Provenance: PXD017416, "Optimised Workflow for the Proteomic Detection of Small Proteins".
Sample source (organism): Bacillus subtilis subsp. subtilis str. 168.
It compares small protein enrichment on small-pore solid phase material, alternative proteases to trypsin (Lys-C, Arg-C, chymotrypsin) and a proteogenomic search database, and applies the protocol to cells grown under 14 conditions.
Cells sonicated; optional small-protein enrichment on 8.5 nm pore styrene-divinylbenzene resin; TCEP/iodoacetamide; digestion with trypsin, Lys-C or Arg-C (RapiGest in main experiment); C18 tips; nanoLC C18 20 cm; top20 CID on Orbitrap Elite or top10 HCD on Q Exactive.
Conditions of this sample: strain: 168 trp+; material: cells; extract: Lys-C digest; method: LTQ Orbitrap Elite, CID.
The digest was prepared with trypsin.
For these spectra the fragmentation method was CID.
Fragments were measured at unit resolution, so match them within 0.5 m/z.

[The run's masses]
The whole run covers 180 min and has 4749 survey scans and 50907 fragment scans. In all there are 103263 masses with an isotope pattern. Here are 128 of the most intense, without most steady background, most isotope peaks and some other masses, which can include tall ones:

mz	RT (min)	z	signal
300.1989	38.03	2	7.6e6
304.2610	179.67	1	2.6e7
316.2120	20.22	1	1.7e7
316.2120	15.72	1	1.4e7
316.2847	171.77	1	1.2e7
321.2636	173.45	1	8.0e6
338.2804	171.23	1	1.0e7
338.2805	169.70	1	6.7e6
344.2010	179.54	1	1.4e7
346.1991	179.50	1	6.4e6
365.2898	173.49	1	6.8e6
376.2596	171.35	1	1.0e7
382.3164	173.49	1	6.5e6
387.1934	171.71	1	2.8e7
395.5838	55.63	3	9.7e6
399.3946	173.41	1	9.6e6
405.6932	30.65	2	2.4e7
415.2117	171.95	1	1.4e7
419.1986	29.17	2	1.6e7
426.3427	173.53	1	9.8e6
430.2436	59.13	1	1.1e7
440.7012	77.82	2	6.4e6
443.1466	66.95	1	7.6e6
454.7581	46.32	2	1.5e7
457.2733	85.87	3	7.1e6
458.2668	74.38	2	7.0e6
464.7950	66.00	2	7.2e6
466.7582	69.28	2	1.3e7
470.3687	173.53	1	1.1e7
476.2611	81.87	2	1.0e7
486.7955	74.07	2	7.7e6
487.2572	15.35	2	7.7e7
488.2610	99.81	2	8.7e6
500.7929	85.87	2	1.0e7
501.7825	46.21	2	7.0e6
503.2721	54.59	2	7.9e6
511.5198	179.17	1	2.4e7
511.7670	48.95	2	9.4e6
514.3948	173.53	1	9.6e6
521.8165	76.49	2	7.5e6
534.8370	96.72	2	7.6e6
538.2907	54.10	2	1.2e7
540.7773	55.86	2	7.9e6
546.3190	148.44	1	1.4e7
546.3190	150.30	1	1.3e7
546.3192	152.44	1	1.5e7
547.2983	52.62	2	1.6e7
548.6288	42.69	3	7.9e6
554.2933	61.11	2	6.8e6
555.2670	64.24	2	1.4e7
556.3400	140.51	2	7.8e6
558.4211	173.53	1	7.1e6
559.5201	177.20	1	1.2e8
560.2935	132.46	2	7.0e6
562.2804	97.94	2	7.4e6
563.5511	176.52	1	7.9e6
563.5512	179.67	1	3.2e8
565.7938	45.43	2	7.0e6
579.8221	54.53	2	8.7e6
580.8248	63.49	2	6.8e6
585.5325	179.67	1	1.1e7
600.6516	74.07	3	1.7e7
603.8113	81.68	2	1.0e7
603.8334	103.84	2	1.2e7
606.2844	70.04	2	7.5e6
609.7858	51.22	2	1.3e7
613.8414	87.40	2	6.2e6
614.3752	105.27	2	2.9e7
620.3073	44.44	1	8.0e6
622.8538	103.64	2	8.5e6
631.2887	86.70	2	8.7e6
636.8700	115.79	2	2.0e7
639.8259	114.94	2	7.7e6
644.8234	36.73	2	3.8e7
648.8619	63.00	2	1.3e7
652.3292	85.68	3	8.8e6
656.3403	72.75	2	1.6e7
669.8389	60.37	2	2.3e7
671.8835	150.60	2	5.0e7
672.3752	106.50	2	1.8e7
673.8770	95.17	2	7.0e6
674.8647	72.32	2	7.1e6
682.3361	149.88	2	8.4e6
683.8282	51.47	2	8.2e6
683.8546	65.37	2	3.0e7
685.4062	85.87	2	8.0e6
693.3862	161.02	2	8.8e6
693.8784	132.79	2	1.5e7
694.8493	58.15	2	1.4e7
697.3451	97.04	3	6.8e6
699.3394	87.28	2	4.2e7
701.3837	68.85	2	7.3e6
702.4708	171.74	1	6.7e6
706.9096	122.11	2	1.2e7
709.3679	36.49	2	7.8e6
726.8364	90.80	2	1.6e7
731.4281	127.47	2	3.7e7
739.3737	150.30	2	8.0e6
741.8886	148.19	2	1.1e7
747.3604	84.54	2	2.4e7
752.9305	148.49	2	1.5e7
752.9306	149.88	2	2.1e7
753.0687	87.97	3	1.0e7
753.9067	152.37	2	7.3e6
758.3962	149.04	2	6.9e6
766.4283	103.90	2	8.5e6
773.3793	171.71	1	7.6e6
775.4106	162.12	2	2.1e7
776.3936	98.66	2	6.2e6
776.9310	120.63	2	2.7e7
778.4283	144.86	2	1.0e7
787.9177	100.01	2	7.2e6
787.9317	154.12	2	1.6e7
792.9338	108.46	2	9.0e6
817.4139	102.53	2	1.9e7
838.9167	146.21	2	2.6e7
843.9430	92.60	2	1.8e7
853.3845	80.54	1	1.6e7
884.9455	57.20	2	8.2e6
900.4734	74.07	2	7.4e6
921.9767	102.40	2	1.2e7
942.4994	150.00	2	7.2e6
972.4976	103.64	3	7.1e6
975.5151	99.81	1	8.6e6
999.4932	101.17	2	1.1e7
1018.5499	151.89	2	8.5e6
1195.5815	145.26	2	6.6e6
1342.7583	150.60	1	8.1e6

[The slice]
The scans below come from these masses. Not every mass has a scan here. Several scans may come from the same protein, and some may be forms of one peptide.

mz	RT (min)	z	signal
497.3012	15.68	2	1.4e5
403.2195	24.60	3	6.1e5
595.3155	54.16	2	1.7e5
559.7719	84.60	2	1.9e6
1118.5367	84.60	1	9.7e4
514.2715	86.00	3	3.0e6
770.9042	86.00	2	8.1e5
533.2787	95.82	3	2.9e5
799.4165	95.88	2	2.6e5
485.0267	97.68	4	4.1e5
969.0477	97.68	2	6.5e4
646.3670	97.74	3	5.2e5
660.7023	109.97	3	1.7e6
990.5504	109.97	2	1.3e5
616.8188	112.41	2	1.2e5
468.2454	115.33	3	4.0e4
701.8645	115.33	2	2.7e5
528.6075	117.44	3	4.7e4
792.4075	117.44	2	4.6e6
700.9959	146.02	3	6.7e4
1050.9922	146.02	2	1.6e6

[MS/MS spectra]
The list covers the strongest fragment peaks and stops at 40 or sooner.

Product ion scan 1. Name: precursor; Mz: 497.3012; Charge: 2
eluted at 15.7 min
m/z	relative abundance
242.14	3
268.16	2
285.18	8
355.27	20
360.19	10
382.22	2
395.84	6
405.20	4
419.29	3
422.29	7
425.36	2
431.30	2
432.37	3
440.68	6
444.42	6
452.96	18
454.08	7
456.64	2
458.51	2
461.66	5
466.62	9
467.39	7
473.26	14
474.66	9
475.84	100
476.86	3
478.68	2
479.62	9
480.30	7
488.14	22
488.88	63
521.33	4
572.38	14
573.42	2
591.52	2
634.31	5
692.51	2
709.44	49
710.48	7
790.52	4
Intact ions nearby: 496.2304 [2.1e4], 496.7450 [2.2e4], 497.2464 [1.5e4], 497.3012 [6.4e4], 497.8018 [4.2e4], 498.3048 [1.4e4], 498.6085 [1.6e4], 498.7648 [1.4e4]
Assignment: IK[+43.0058]HVLRNA
Probability correct: 60%
Close rivals: [+43.0058]-IKHVLRNA, probability 30%
The peaks do not settle the modification site.
Explained peaks, taking the likeliest candidate: 360.19 -> y3+; 473.26 -> y4+; 572.38 -> y5+; 709.44 -> y6+; 355.27 -> y6++; 285.18 -> b2+; 422.29 -> b3+; 521.33 -> b4+; 634.31 -> b5+; 790.52 -> b6+; 452.96 -> b7++; 268.16 -> b2-NH3+; 405.20 -> b3-NH3+; 488.14 -> prec-H2O++; 573.42 -> y5+ isotope; 710.48 -> y6+ isotope

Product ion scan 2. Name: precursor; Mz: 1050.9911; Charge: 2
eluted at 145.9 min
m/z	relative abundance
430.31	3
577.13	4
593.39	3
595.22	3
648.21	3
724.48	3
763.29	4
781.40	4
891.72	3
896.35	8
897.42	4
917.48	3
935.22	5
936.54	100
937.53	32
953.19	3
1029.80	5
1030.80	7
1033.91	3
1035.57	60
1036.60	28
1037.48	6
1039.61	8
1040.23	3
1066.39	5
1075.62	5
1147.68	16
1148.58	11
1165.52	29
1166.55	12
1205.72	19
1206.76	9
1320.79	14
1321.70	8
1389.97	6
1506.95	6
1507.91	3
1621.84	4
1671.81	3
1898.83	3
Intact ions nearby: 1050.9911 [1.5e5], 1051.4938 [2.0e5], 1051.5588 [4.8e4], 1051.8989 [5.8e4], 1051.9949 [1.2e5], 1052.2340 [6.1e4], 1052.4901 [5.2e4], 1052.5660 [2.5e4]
Assignment: TFAC[+57.0215]DWDGIVPDMYILGK
Probability correct: 99%
Explained peaks: 430.31 -> y4+; 593.39 -> y5+; 724.48 -> y6+; 936.54 -> y8+; 1035.57 -> y9+; 1205.72 -> y11+; 1320.79 -> y12+; 1506.95 -> y13+; 1621.84 -> y14+; 891.72 -> y15++; 595.22 -> b5+; 781.40 -> b6+; 896.35 -> b7+; 1066.39 -> b9+; 1165.52 -> b10+; 1671.81 -> b14+; 577.13 -> b5-H2O+; 763.29 -> b6-H2O+; 1147.68 -> b10-H2O+; 897.42 -> b7+ isotope; 937.53 -> y8+ isotope; 1036.60 -> y9+ isotope; 1148.58 -> b10-H2O+ isotope; 1166.55 -> b10+ isotope; 1206.76 -> y11+ isotope; 1321.70 -> y12+ isotope; 1507.91 -> y13+ isotope

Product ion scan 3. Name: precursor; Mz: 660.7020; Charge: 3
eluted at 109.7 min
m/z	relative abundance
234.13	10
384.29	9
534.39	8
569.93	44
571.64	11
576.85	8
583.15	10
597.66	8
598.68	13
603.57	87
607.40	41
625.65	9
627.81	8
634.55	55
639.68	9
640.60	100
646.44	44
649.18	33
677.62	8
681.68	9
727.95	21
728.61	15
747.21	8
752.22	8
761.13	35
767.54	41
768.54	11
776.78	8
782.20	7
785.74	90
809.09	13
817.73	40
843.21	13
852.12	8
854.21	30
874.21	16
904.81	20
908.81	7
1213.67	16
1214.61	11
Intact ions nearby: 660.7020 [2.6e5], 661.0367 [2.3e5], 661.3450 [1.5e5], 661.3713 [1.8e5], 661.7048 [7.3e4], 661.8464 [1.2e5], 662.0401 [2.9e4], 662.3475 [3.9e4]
Assignment: [+43.0058]-ETHDTVIRFAPPLIISK
Probability correct: 75%
Explained peaks: 234.13 -> y2+; 767.54 -> y7+; 384.29 -> y7++; 627.81 -> y11++; 677.62 -> y12++; 727.95 -> y13++; 785.74 -> y14++; 854.21 -> y15++; 569.93 -> y15+++; 904.81 -> y16++; 603.57 -> y16+++; 1213.67 -> b10+; 607.40 -> b10++; 761.13 -> b13++; 817.73 -> b14++; 874.21 -> b15++; 583.15 -> b15+++; 776.78 -> y14-H2O++; 908.81 -> b16-H2O++; 571.64 -> y10++ or b9++; 598.68 -> b10-H2O++ or b10-NH3++; 768.54 -> y7+ isotope; 1214.61 -> b10+ isotope

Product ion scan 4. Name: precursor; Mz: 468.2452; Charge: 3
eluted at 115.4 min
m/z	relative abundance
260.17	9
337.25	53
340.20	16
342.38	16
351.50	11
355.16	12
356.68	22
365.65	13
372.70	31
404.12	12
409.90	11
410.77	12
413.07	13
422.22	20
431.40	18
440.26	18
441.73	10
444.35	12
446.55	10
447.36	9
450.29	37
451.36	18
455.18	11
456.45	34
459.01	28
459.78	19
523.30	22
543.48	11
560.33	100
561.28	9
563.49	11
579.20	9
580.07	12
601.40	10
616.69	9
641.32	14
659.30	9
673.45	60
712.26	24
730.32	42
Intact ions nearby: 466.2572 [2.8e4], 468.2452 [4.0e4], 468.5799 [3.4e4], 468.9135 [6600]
Assignment: EDLDWAIEK[+43.0058]IK
Probability correct: 85%
Explained peaks: 260.17 -> y2+; 431.40 -> y3+; 560.33 -> y4+; 673.45 -> y5+; 337.25 -> y5++; 372.70 -> y6++; 523.30 -> y8++; 580.07 -> y9++; 659.30 -> b5+; 730.32 -> b6+; 365.65 -> b6++; 422.22 -> b7++; 340.20 -> b3-H2O+; 455.18 -> b4-H2O+; 561.28 -> y4+ isotope

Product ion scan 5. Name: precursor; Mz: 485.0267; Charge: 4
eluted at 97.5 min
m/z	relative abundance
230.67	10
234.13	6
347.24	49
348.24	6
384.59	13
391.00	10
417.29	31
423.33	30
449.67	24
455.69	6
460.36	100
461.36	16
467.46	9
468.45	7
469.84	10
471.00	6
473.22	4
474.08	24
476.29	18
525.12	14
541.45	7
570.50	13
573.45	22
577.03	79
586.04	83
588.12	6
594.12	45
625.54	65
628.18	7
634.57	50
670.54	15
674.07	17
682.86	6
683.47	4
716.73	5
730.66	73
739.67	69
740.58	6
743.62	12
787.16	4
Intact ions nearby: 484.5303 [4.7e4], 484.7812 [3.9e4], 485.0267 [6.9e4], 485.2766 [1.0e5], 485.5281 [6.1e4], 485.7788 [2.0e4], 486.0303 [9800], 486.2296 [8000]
Assignment: ETHDTVIRFAPPLIISK
Probability correct: 99%
Explained peaks: 234.13 -> y2+; 347.24 -> y3+; 460.36 -> y4+; 230.67 -> y4++; 573.45 -> y5+; 670.54 -> y6+; 384.59 -> y7++; 628.18 -> y11++; 586.04 -> b10++; 391.00 -> b10+++; 634.57 -> b11++; 423.33 -> b11+++; 682.86 -> b12++; 739.67 -> b13++; 541.45 -> b9-H2O++; 577.03 -> b10-H2O++; 625.54 -> b11-H2O++; 674.07 -> b12-H2O++; 730.66 -> b13-H2O++; 787.16 -> b14-H2O++; 461.36 -> y4+ isotope

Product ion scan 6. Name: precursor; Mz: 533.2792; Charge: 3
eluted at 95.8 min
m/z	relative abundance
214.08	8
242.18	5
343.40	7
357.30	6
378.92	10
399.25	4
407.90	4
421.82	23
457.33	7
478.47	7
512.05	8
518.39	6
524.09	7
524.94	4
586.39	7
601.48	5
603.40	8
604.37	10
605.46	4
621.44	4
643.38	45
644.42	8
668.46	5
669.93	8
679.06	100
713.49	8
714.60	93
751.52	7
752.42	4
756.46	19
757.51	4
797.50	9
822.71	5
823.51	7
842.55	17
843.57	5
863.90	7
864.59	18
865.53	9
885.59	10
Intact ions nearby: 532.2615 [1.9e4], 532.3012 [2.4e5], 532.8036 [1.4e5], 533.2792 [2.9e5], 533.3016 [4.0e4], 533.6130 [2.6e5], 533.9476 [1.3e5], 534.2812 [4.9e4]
Assignment: [+57.0215]-LADRSLELGEYFK
Probability correct: 80%
Explained peaks: 457.33 -> y3+; 586.39 -> y4+; 643.38 -> y5+; 756.46 -> y6+; 378.92 -> y6++; 885.59 -> y7+; 621.44 -> y10++; 679.06 -> y11++; 714.60 -> y12++; 242.18 -> b2+; 713.49 -> b6+; 842.55 -> b7+; 421.82 -> b7++; 478.47 -> b8++; 669.93 -> y11-H2O++; 644.42 -> y5+ isotope; 757.51 -> y6+ isotope; 843.57 -> b7+ isotope

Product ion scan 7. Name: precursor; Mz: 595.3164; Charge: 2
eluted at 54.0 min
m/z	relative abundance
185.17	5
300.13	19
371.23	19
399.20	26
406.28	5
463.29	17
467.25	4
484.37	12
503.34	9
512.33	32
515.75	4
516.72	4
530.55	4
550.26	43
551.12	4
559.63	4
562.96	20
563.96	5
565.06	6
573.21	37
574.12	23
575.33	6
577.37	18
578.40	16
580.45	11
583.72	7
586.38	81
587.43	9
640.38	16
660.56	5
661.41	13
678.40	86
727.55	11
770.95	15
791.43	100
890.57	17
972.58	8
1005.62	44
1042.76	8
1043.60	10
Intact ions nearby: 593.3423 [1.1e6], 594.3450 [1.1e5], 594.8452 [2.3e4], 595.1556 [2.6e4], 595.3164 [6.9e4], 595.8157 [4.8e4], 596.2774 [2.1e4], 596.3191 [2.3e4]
Assignment: LADVIQSGGMAK
Probability correct: 99%
Explained peaks: 406.28 -> y4+; 463.29 -> y5+; 550.26 -> y6+; 678.40 -> y7+; 791.43 -> y8+; 890.57 -> y9+; 1005.62 -> y10+; 503.34 -> y10++; 185.17 -> b2+; 300.13 -> b3+; 399.20 -> b4+; 512.33 -> b5+; 640.38 -> b6+; 727.55 -> b7+; 972.58 -> b10+; 1043.60 -> b11+; 661.41 -> y7-NH3+; 371.23 -> a4+; 484.37 -> a5+; 586.38 -> prec-H2O++; 551.12 -> y6+ isotope

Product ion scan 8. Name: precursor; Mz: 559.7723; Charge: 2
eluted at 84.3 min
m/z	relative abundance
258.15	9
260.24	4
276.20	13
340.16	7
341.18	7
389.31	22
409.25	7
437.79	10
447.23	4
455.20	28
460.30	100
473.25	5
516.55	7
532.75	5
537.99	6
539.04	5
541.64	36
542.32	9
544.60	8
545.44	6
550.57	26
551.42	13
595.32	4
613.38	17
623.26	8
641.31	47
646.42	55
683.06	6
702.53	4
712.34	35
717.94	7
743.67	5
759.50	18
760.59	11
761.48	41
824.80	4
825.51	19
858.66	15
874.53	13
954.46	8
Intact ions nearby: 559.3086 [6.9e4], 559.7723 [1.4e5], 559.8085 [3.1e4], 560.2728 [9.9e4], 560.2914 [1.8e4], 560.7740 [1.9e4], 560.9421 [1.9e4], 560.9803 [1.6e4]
Compared with scan 4, the neutral mass is about 284.18 Da lighter. Shifted by that mass, divided by the ion's charge: that scan's y4+ to 276.20 (y2+ here), y5+ to 389.31 (y3+ here), y9++ to 437.79 (y7++ here).
Assignment: EDLDWAIEK
Probability correct: 99%
Explained peaks: 276.20 -> y2+; 389.31 -> y3+; 460.30 -> y4+; 646.42 -> y5+; 761.48 -> y6+; 874.53 -> y7+; 437.79 -> y7++; 473.25 -> b4+; 258.15 -> y2-H2O+; 340.16 -> b3-H2O+; 341.18 -> b3-NH3+; 455.20 -> b4-H2O+; 641.31 -> b5-H2O+; 712.34 -> b6-H2O+; 825.51 -> b7-H2O+; 954.46 -> b8-H2O+; 550.57 -> prec-H2O++

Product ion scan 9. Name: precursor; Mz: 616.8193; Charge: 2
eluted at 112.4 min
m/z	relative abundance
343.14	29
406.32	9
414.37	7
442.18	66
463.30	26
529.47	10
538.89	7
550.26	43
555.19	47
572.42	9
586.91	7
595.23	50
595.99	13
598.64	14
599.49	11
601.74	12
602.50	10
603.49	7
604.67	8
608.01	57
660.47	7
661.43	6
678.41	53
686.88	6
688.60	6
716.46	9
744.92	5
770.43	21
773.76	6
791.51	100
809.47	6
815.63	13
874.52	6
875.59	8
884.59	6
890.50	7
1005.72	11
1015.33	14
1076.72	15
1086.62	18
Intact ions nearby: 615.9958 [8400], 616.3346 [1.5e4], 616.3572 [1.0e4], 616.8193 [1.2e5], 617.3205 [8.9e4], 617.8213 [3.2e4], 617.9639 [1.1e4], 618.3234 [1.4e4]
Relative to scan 7, the neutral mass is about 43.01 Da heavier. Recurring here: that scan's y4+, y5+, y6+, y7+, y8+, y9+ and y10+. Moved by the same mass: that scan's b3+ to 343.14, b4+ to 442.18, b5+ to 555.19, b7+ to 770.43, b10+ to 1015.33.
Assignment: [+43.0058]-LADVIQSGGMAK
Probability correct: 90%
Explained peaks: 406.32 -> y4+; 463.30 -> y5+; 550.26 -> y6+; 678.41 -> y7+; 791.51 -> y8+; 890.50 -> y9+; 1005.72 -> y10+; 1076.72 -> y11+; 538.89 -> y11++; 343.14 -> b3+; 442.18 -> b4+; 555.19 -> b5+; 770.43 -> b7+; 884.59 -> b9+; 1015.33 -> b10+; 1086.62 -> b11+; 660.47 -> y7-H2O+; 809.47 -> b8-H2O+; 414.37 -> a4+; 608.01 -> prec-H2O++

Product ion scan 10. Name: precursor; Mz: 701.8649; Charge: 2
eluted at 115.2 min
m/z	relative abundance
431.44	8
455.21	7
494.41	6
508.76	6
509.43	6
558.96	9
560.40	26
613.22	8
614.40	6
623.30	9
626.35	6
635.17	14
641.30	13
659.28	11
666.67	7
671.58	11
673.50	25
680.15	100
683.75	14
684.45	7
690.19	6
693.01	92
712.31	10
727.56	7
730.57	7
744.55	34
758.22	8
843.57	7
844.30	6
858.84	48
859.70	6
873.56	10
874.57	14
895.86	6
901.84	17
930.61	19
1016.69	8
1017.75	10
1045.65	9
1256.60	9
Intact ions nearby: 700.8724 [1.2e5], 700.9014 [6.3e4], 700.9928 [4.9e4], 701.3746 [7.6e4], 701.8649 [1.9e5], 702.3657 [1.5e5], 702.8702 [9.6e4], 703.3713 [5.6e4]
The same neutral mass as scan 4, in a different charge state and at about the same time. Shared peaks include that scan's b5+, b6+, y3+, y4+ and y5+.
Assignment: EDLDWAIEK[+43.0058]IK
Probability correct: 90%
Explained peaks: 431.44 -> y3+; 560.40 -> y4+; 673.50 -> y5+; 744.55 -> y6+; 930.61 -> y7+; 1045.65 -> y8+; 659.28 -> b5+; 730.57 -> b6+; 843.57 -> b7+; 1256.60 -> b10+; 727.56 -> y6-NH3+; 455.21 -> b4-H2O+; 641.30 -> b5-H2O+; 712.31 -> b6-H2O+; 693.01 -> prec-H2O++

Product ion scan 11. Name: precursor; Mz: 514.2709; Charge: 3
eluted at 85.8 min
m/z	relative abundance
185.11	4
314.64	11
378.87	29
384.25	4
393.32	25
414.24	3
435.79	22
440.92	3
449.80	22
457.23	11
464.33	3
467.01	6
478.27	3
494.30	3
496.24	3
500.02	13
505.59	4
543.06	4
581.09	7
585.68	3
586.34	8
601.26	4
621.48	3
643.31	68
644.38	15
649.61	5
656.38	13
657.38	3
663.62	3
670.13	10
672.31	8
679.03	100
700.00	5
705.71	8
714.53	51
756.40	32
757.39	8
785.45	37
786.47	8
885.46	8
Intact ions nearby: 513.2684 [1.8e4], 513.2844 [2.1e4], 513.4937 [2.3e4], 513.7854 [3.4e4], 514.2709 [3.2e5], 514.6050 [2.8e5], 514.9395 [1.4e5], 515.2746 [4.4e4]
Assignment: LADRSLELGEYFK
Probability correct: 99%
Explained peaks: 457.23 -> y3+; 586.34 -> y4+; 643.31 -> y5+; 756.40 -> y6+; 378.87 -> y6++; 885.46 -> y7+; 500.02 -> y8++; 621.48 -> y10++; 679.03 -> y11++; 714.53 -> y12++; 185.11 -> b2+; 656.38 -> b6+; 785.45 -> b7+; 393.32 -> b7++; 449.80 -> b8++; 478.27 -> b9++; 384.25 -> b7-H2O++; 440.92 -> b8-H2O++; 644.38 -> y5+ isotope; 657.38 -> b6+ isotope; 757.39 -> y6+ isotope; 786.47 -> b7+ isotope

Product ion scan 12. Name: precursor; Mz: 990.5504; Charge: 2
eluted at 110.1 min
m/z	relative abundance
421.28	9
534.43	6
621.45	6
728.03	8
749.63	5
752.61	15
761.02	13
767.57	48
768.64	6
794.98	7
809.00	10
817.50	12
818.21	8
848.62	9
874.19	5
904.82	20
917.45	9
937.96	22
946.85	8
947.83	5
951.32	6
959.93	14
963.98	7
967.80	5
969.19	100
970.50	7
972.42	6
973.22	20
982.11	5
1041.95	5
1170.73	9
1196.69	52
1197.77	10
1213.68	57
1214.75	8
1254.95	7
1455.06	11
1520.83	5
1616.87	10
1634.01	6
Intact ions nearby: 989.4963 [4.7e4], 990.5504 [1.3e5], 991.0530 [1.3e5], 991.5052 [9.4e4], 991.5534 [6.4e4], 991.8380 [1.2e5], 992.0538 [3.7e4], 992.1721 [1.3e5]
Assignment: [+43.0058]-ETHDTVIRFAPPLIISK
Probability correct: 85%
Explained peaks: 767.57 -> y7+; 1254.95 -> y11+; 1455.06 -> y13+; 728.03 -> y13++; 904.82 -> y16++; 1213.68 -> b10+; 1520.83 -> b13+; 761.02 -> b13++; 1634.01 -> b14+; 817.50 -> b14++; 874.19 -> b15++; 749.63 -> y7-H2O+; 967.80 -> y9-H2O+; 1196.69 -> b10-NH3+; 1616.87 -> b14-NH3+; 768.64 -> y7+ isotope; 1197.77 -> b10-NH3+ isotope; 1214.75 -> b10+ isotope

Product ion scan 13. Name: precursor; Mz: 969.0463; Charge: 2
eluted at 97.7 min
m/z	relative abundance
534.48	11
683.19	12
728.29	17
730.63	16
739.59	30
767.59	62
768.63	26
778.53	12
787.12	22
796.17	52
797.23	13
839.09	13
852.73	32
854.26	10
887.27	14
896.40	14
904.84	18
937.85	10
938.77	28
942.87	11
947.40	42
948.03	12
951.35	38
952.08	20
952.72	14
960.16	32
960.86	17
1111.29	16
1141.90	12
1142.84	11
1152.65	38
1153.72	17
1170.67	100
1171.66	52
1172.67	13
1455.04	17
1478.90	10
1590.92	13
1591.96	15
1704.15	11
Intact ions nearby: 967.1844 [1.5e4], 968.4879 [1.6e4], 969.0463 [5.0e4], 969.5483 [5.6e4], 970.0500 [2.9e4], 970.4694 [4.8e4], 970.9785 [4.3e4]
Compared with scan 12, the neutral mass is about 43.01 Da lighter. Recurring here: scan 12's y7+, y13+, y13++ and y16++. Moved by the same mass, divided by the ion's charge: scan 12's b10+ to 1170.67, b13++ to 739.59, b14+ to 1590.92, b15++ to 852.73.
Assignment: ETHDTVIRFAPPLIISK
Probability correct: 99%
Explained peaks: 767.59 -> y7+; 1141.90 -> y10+; 1455.04 -> y13+; 728.29 -> y13++; 854.26 -> y15++; 904.84 -> y16++; 952.72 -> b8+; 1170.67 -> b10+; 739.59 -> b13++; 1590.92 -> b14+; 1704.15 -> b15+; 852.73 -> b15++; 778.53 -> b7-H2O+; 1152.65 -> b10-H2O+; 683.19 -> b6+ or b12++; 796.17 -> b14++ or b7+; 960.16 -> prec-H2O++; 768.63 -> y7+ isotope; 1142.84 -> y10+ isotope; 1171.66 -> b10+ isotope; 1591.96 -> b14+ isotope

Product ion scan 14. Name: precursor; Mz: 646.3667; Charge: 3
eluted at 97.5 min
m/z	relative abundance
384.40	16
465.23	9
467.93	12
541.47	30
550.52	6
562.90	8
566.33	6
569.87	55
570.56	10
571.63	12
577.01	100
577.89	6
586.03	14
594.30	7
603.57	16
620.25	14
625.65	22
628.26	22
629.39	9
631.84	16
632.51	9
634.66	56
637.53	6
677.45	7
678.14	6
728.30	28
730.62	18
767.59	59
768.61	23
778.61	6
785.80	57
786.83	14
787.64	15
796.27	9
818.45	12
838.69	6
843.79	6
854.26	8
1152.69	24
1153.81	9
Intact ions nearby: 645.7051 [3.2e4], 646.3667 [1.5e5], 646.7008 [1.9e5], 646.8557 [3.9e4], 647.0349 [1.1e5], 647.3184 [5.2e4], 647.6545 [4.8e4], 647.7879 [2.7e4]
The same neutral mass as scan 13, at another charge and at about the same time. Shared peaks include scan 13's y7+, y13++ and y15++.
Assignment: ETHDTVIRFAPPLIISK
Probability correct: 99%
Explained peaks: 767.59 -> y7+; 384.40 -> y7++; 838.69 -> y8+; 571.63 -> y10++; 628.26 -> y11++; 677.45 -> y12++; 728.30 -> y13++; 785.80 -> y14++; 854.26 -> y15++; 569.87 -> y15+++; 603.57 -> y16+++; 550.52 -> b9++; 586.03 -> b10++; 634.66 -> b11++; 465.23 -> b4-H2O+; 566.33 -> b5-H2O+; 467.93 -> b8-H2O++; 541.47 -> b9-H2O++; 577.01 -> b10-H2O++; 730.62 -> b13-H2O++; 796.27 -> b7+ or b14++; 768.61 -> y7+ isotope

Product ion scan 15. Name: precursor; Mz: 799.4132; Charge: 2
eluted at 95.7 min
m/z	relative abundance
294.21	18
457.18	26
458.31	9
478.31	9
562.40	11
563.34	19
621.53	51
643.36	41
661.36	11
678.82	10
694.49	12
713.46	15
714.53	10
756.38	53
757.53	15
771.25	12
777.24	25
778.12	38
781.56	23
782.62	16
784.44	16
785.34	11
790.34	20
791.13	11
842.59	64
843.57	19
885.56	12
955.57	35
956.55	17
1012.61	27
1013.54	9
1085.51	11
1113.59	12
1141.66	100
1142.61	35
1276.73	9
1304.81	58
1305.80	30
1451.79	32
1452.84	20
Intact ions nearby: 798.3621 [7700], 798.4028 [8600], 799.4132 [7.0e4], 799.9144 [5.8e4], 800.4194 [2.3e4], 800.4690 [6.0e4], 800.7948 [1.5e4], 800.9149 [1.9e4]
Compared with scan 11, the neutral mass is about 57.02 Da heavier. Recurring here: that scan's y3+, y5+, y6+, y7+, y10++ and y11++. Shifted by that mass, divided by the ion's charge: scan 11's b6+ to 713.46, b7+ to 842.59, b8++ to 478.31.
Assignment: [+57.0215]-LADRSLELGEYFK
Probability correct: 85%
Explained peaks: 294.21 -> y2+; 457.18 -> y3+; 643.36 -> y5+; 756.38 -> y6+; 885.56 -> y7+; 1085.51 -> y9+; 621.53 -> y10++; 678.82 -> y11++; 713.46 -> b6+; 842.59 -> b7+; 955.57 -> b8+; 478.31 -> b8++; 1012.61 -> b9+; 1141.66 -> b10+; 1304.81 -> b11+; 1451.79 -> b12+; 1276.73 -> a11+; 790.34 -> prec-H2O++; 458.31 -> y3+ isotope; 757.53 -> y6+ isotope; 843.57 -> b7+ isotope; 956.55 -> b8+ isotope; 1013.54 -> b9+ isotope; 1142.61 -> b10+ isotope; 1305.80 -> b11+ isotope; 1452.84 -> b12+ isotope

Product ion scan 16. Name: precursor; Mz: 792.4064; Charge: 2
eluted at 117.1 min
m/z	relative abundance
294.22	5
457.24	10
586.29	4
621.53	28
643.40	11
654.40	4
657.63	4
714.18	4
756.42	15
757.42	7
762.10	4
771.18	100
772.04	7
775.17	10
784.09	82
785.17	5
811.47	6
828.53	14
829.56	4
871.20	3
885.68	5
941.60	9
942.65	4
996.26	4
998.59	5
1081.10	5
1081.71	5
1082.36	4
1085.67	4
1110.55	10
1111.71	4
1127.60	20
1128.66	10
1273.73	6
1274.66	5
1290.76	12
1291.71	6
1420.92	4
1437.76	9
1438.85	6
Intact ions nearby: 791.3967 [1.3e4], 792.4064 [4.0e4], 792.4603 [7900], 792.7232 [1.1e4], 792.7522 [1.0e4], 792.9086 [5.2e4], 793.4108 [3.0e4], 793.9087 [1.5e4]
Against scan 15, this peptide measures about 14.01 Da lighter. Recurring here: scan 15's y2+, y3+, y5+, y6+, y9+ and y10++. Shifted by that mass: scan 15's b7+ to 828.53, b8+ to 941.60, b10+ to 1127.60, b11+ to 1290.76, b12+ to 1437.76.
Assignment: [+43.0058]-LADRSLELGEYFK
Probability correct: 90%
Explained peaks: 294.22 -> y2+; 457.24 -> y3+; 643.40 -> y5+; 756.42 -> y6+; 1085.67 -> y9+; 621.53 -> y10++; 828.53 -> b7+; 941.60 -> b8+; 1127.60 -> b10+; 1290.76 -> b11+; 1437.76 -> b12+; 811.47 -> b7-NH3+; 1110.55 -> b10-NH3+; 1273.73 -> b11-NH3+; 757.42 -> y6+ isotope; 829.56 -> b7+ isotope; 942.65 -> b8+ isotope; 1111.71 -> b10-NH3+ isotope; 1128.66 -> b10+ isotope; 1274.66 -> b11-NH3+ isotope; 1291.71 -> b11+ isotope; 1438.85 -> b12+ isotope

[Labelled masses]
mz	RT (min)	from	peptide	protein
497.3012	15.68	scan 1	IK[+43.0058]HVLRNA (site uncertain)	rocD
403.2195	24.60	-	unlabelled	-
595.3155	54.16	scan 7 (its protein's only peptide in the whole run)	LADVIQSGGMAK	rlbA (rests on one peptide)
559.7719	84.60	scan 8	EDLDWAIEK	rocD
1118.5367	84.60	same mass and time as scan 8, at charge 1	EDLDWAIEK	rocD
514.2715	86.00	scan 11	LADRSLELGEYFK	rocD
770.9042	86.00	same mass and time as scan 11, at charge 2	LADRSLELGEYFK	rocD
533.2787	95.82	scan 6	[+57.0215]-LADRSLELGEYFK (uncertain)	rocD, if the peptide is right
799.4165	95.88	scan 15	[+57.0215]-LADRSLELGEYFK	rocD
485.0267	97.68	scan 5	ETHDTVIRFAPPLIISK	rocD
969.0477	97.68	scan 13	ETHDTVIRFAPPLIISK	rocD
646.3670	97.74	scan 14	ETHDTVIRFAPPLIISK	rocD
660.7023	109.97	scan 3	[+43.0058]-ETHDTVIRFAPPLIISK (uncertain)	rocD, if the peptide is right
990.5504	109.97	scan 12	[+43.0058]-ETHDTVIRFAPPLIISK	rocD
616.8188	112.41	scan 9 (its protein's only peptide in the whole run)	[+43.0058]-LADVIQSGGMAK	rlbA (rests on one peptide)
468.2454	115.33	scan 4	EDLDWAIEK[+43.0058]IK	rocD
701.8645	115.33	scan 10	EDLDWAIEK[+43.0058]IK	rocD
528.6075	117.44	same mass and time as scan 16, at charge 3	[+43.0058]-LADRSLELGEYFK	rocD
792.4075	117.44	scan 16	[+43.0058]-LADRSLELGEYFK	rocD
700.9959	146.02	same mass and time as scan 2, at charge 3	TFAC[+57.0215]DWDGIVPDMYILGK	rocD
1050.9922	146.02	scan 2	TFAC[+57.0215]DWDGIVPDMYILGK	rocD

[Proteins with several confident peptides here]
- Scans 1, 2, 4, 5, 8, 10, 11, 12, 13, 14, 15 and 16: 6 peptides of Ornithine aminotransferase (rocD, P38021). These scans cover residues 241-258, 311-323 and 368-401 of its 401 residues. Scans 3 and 6 may belong here too.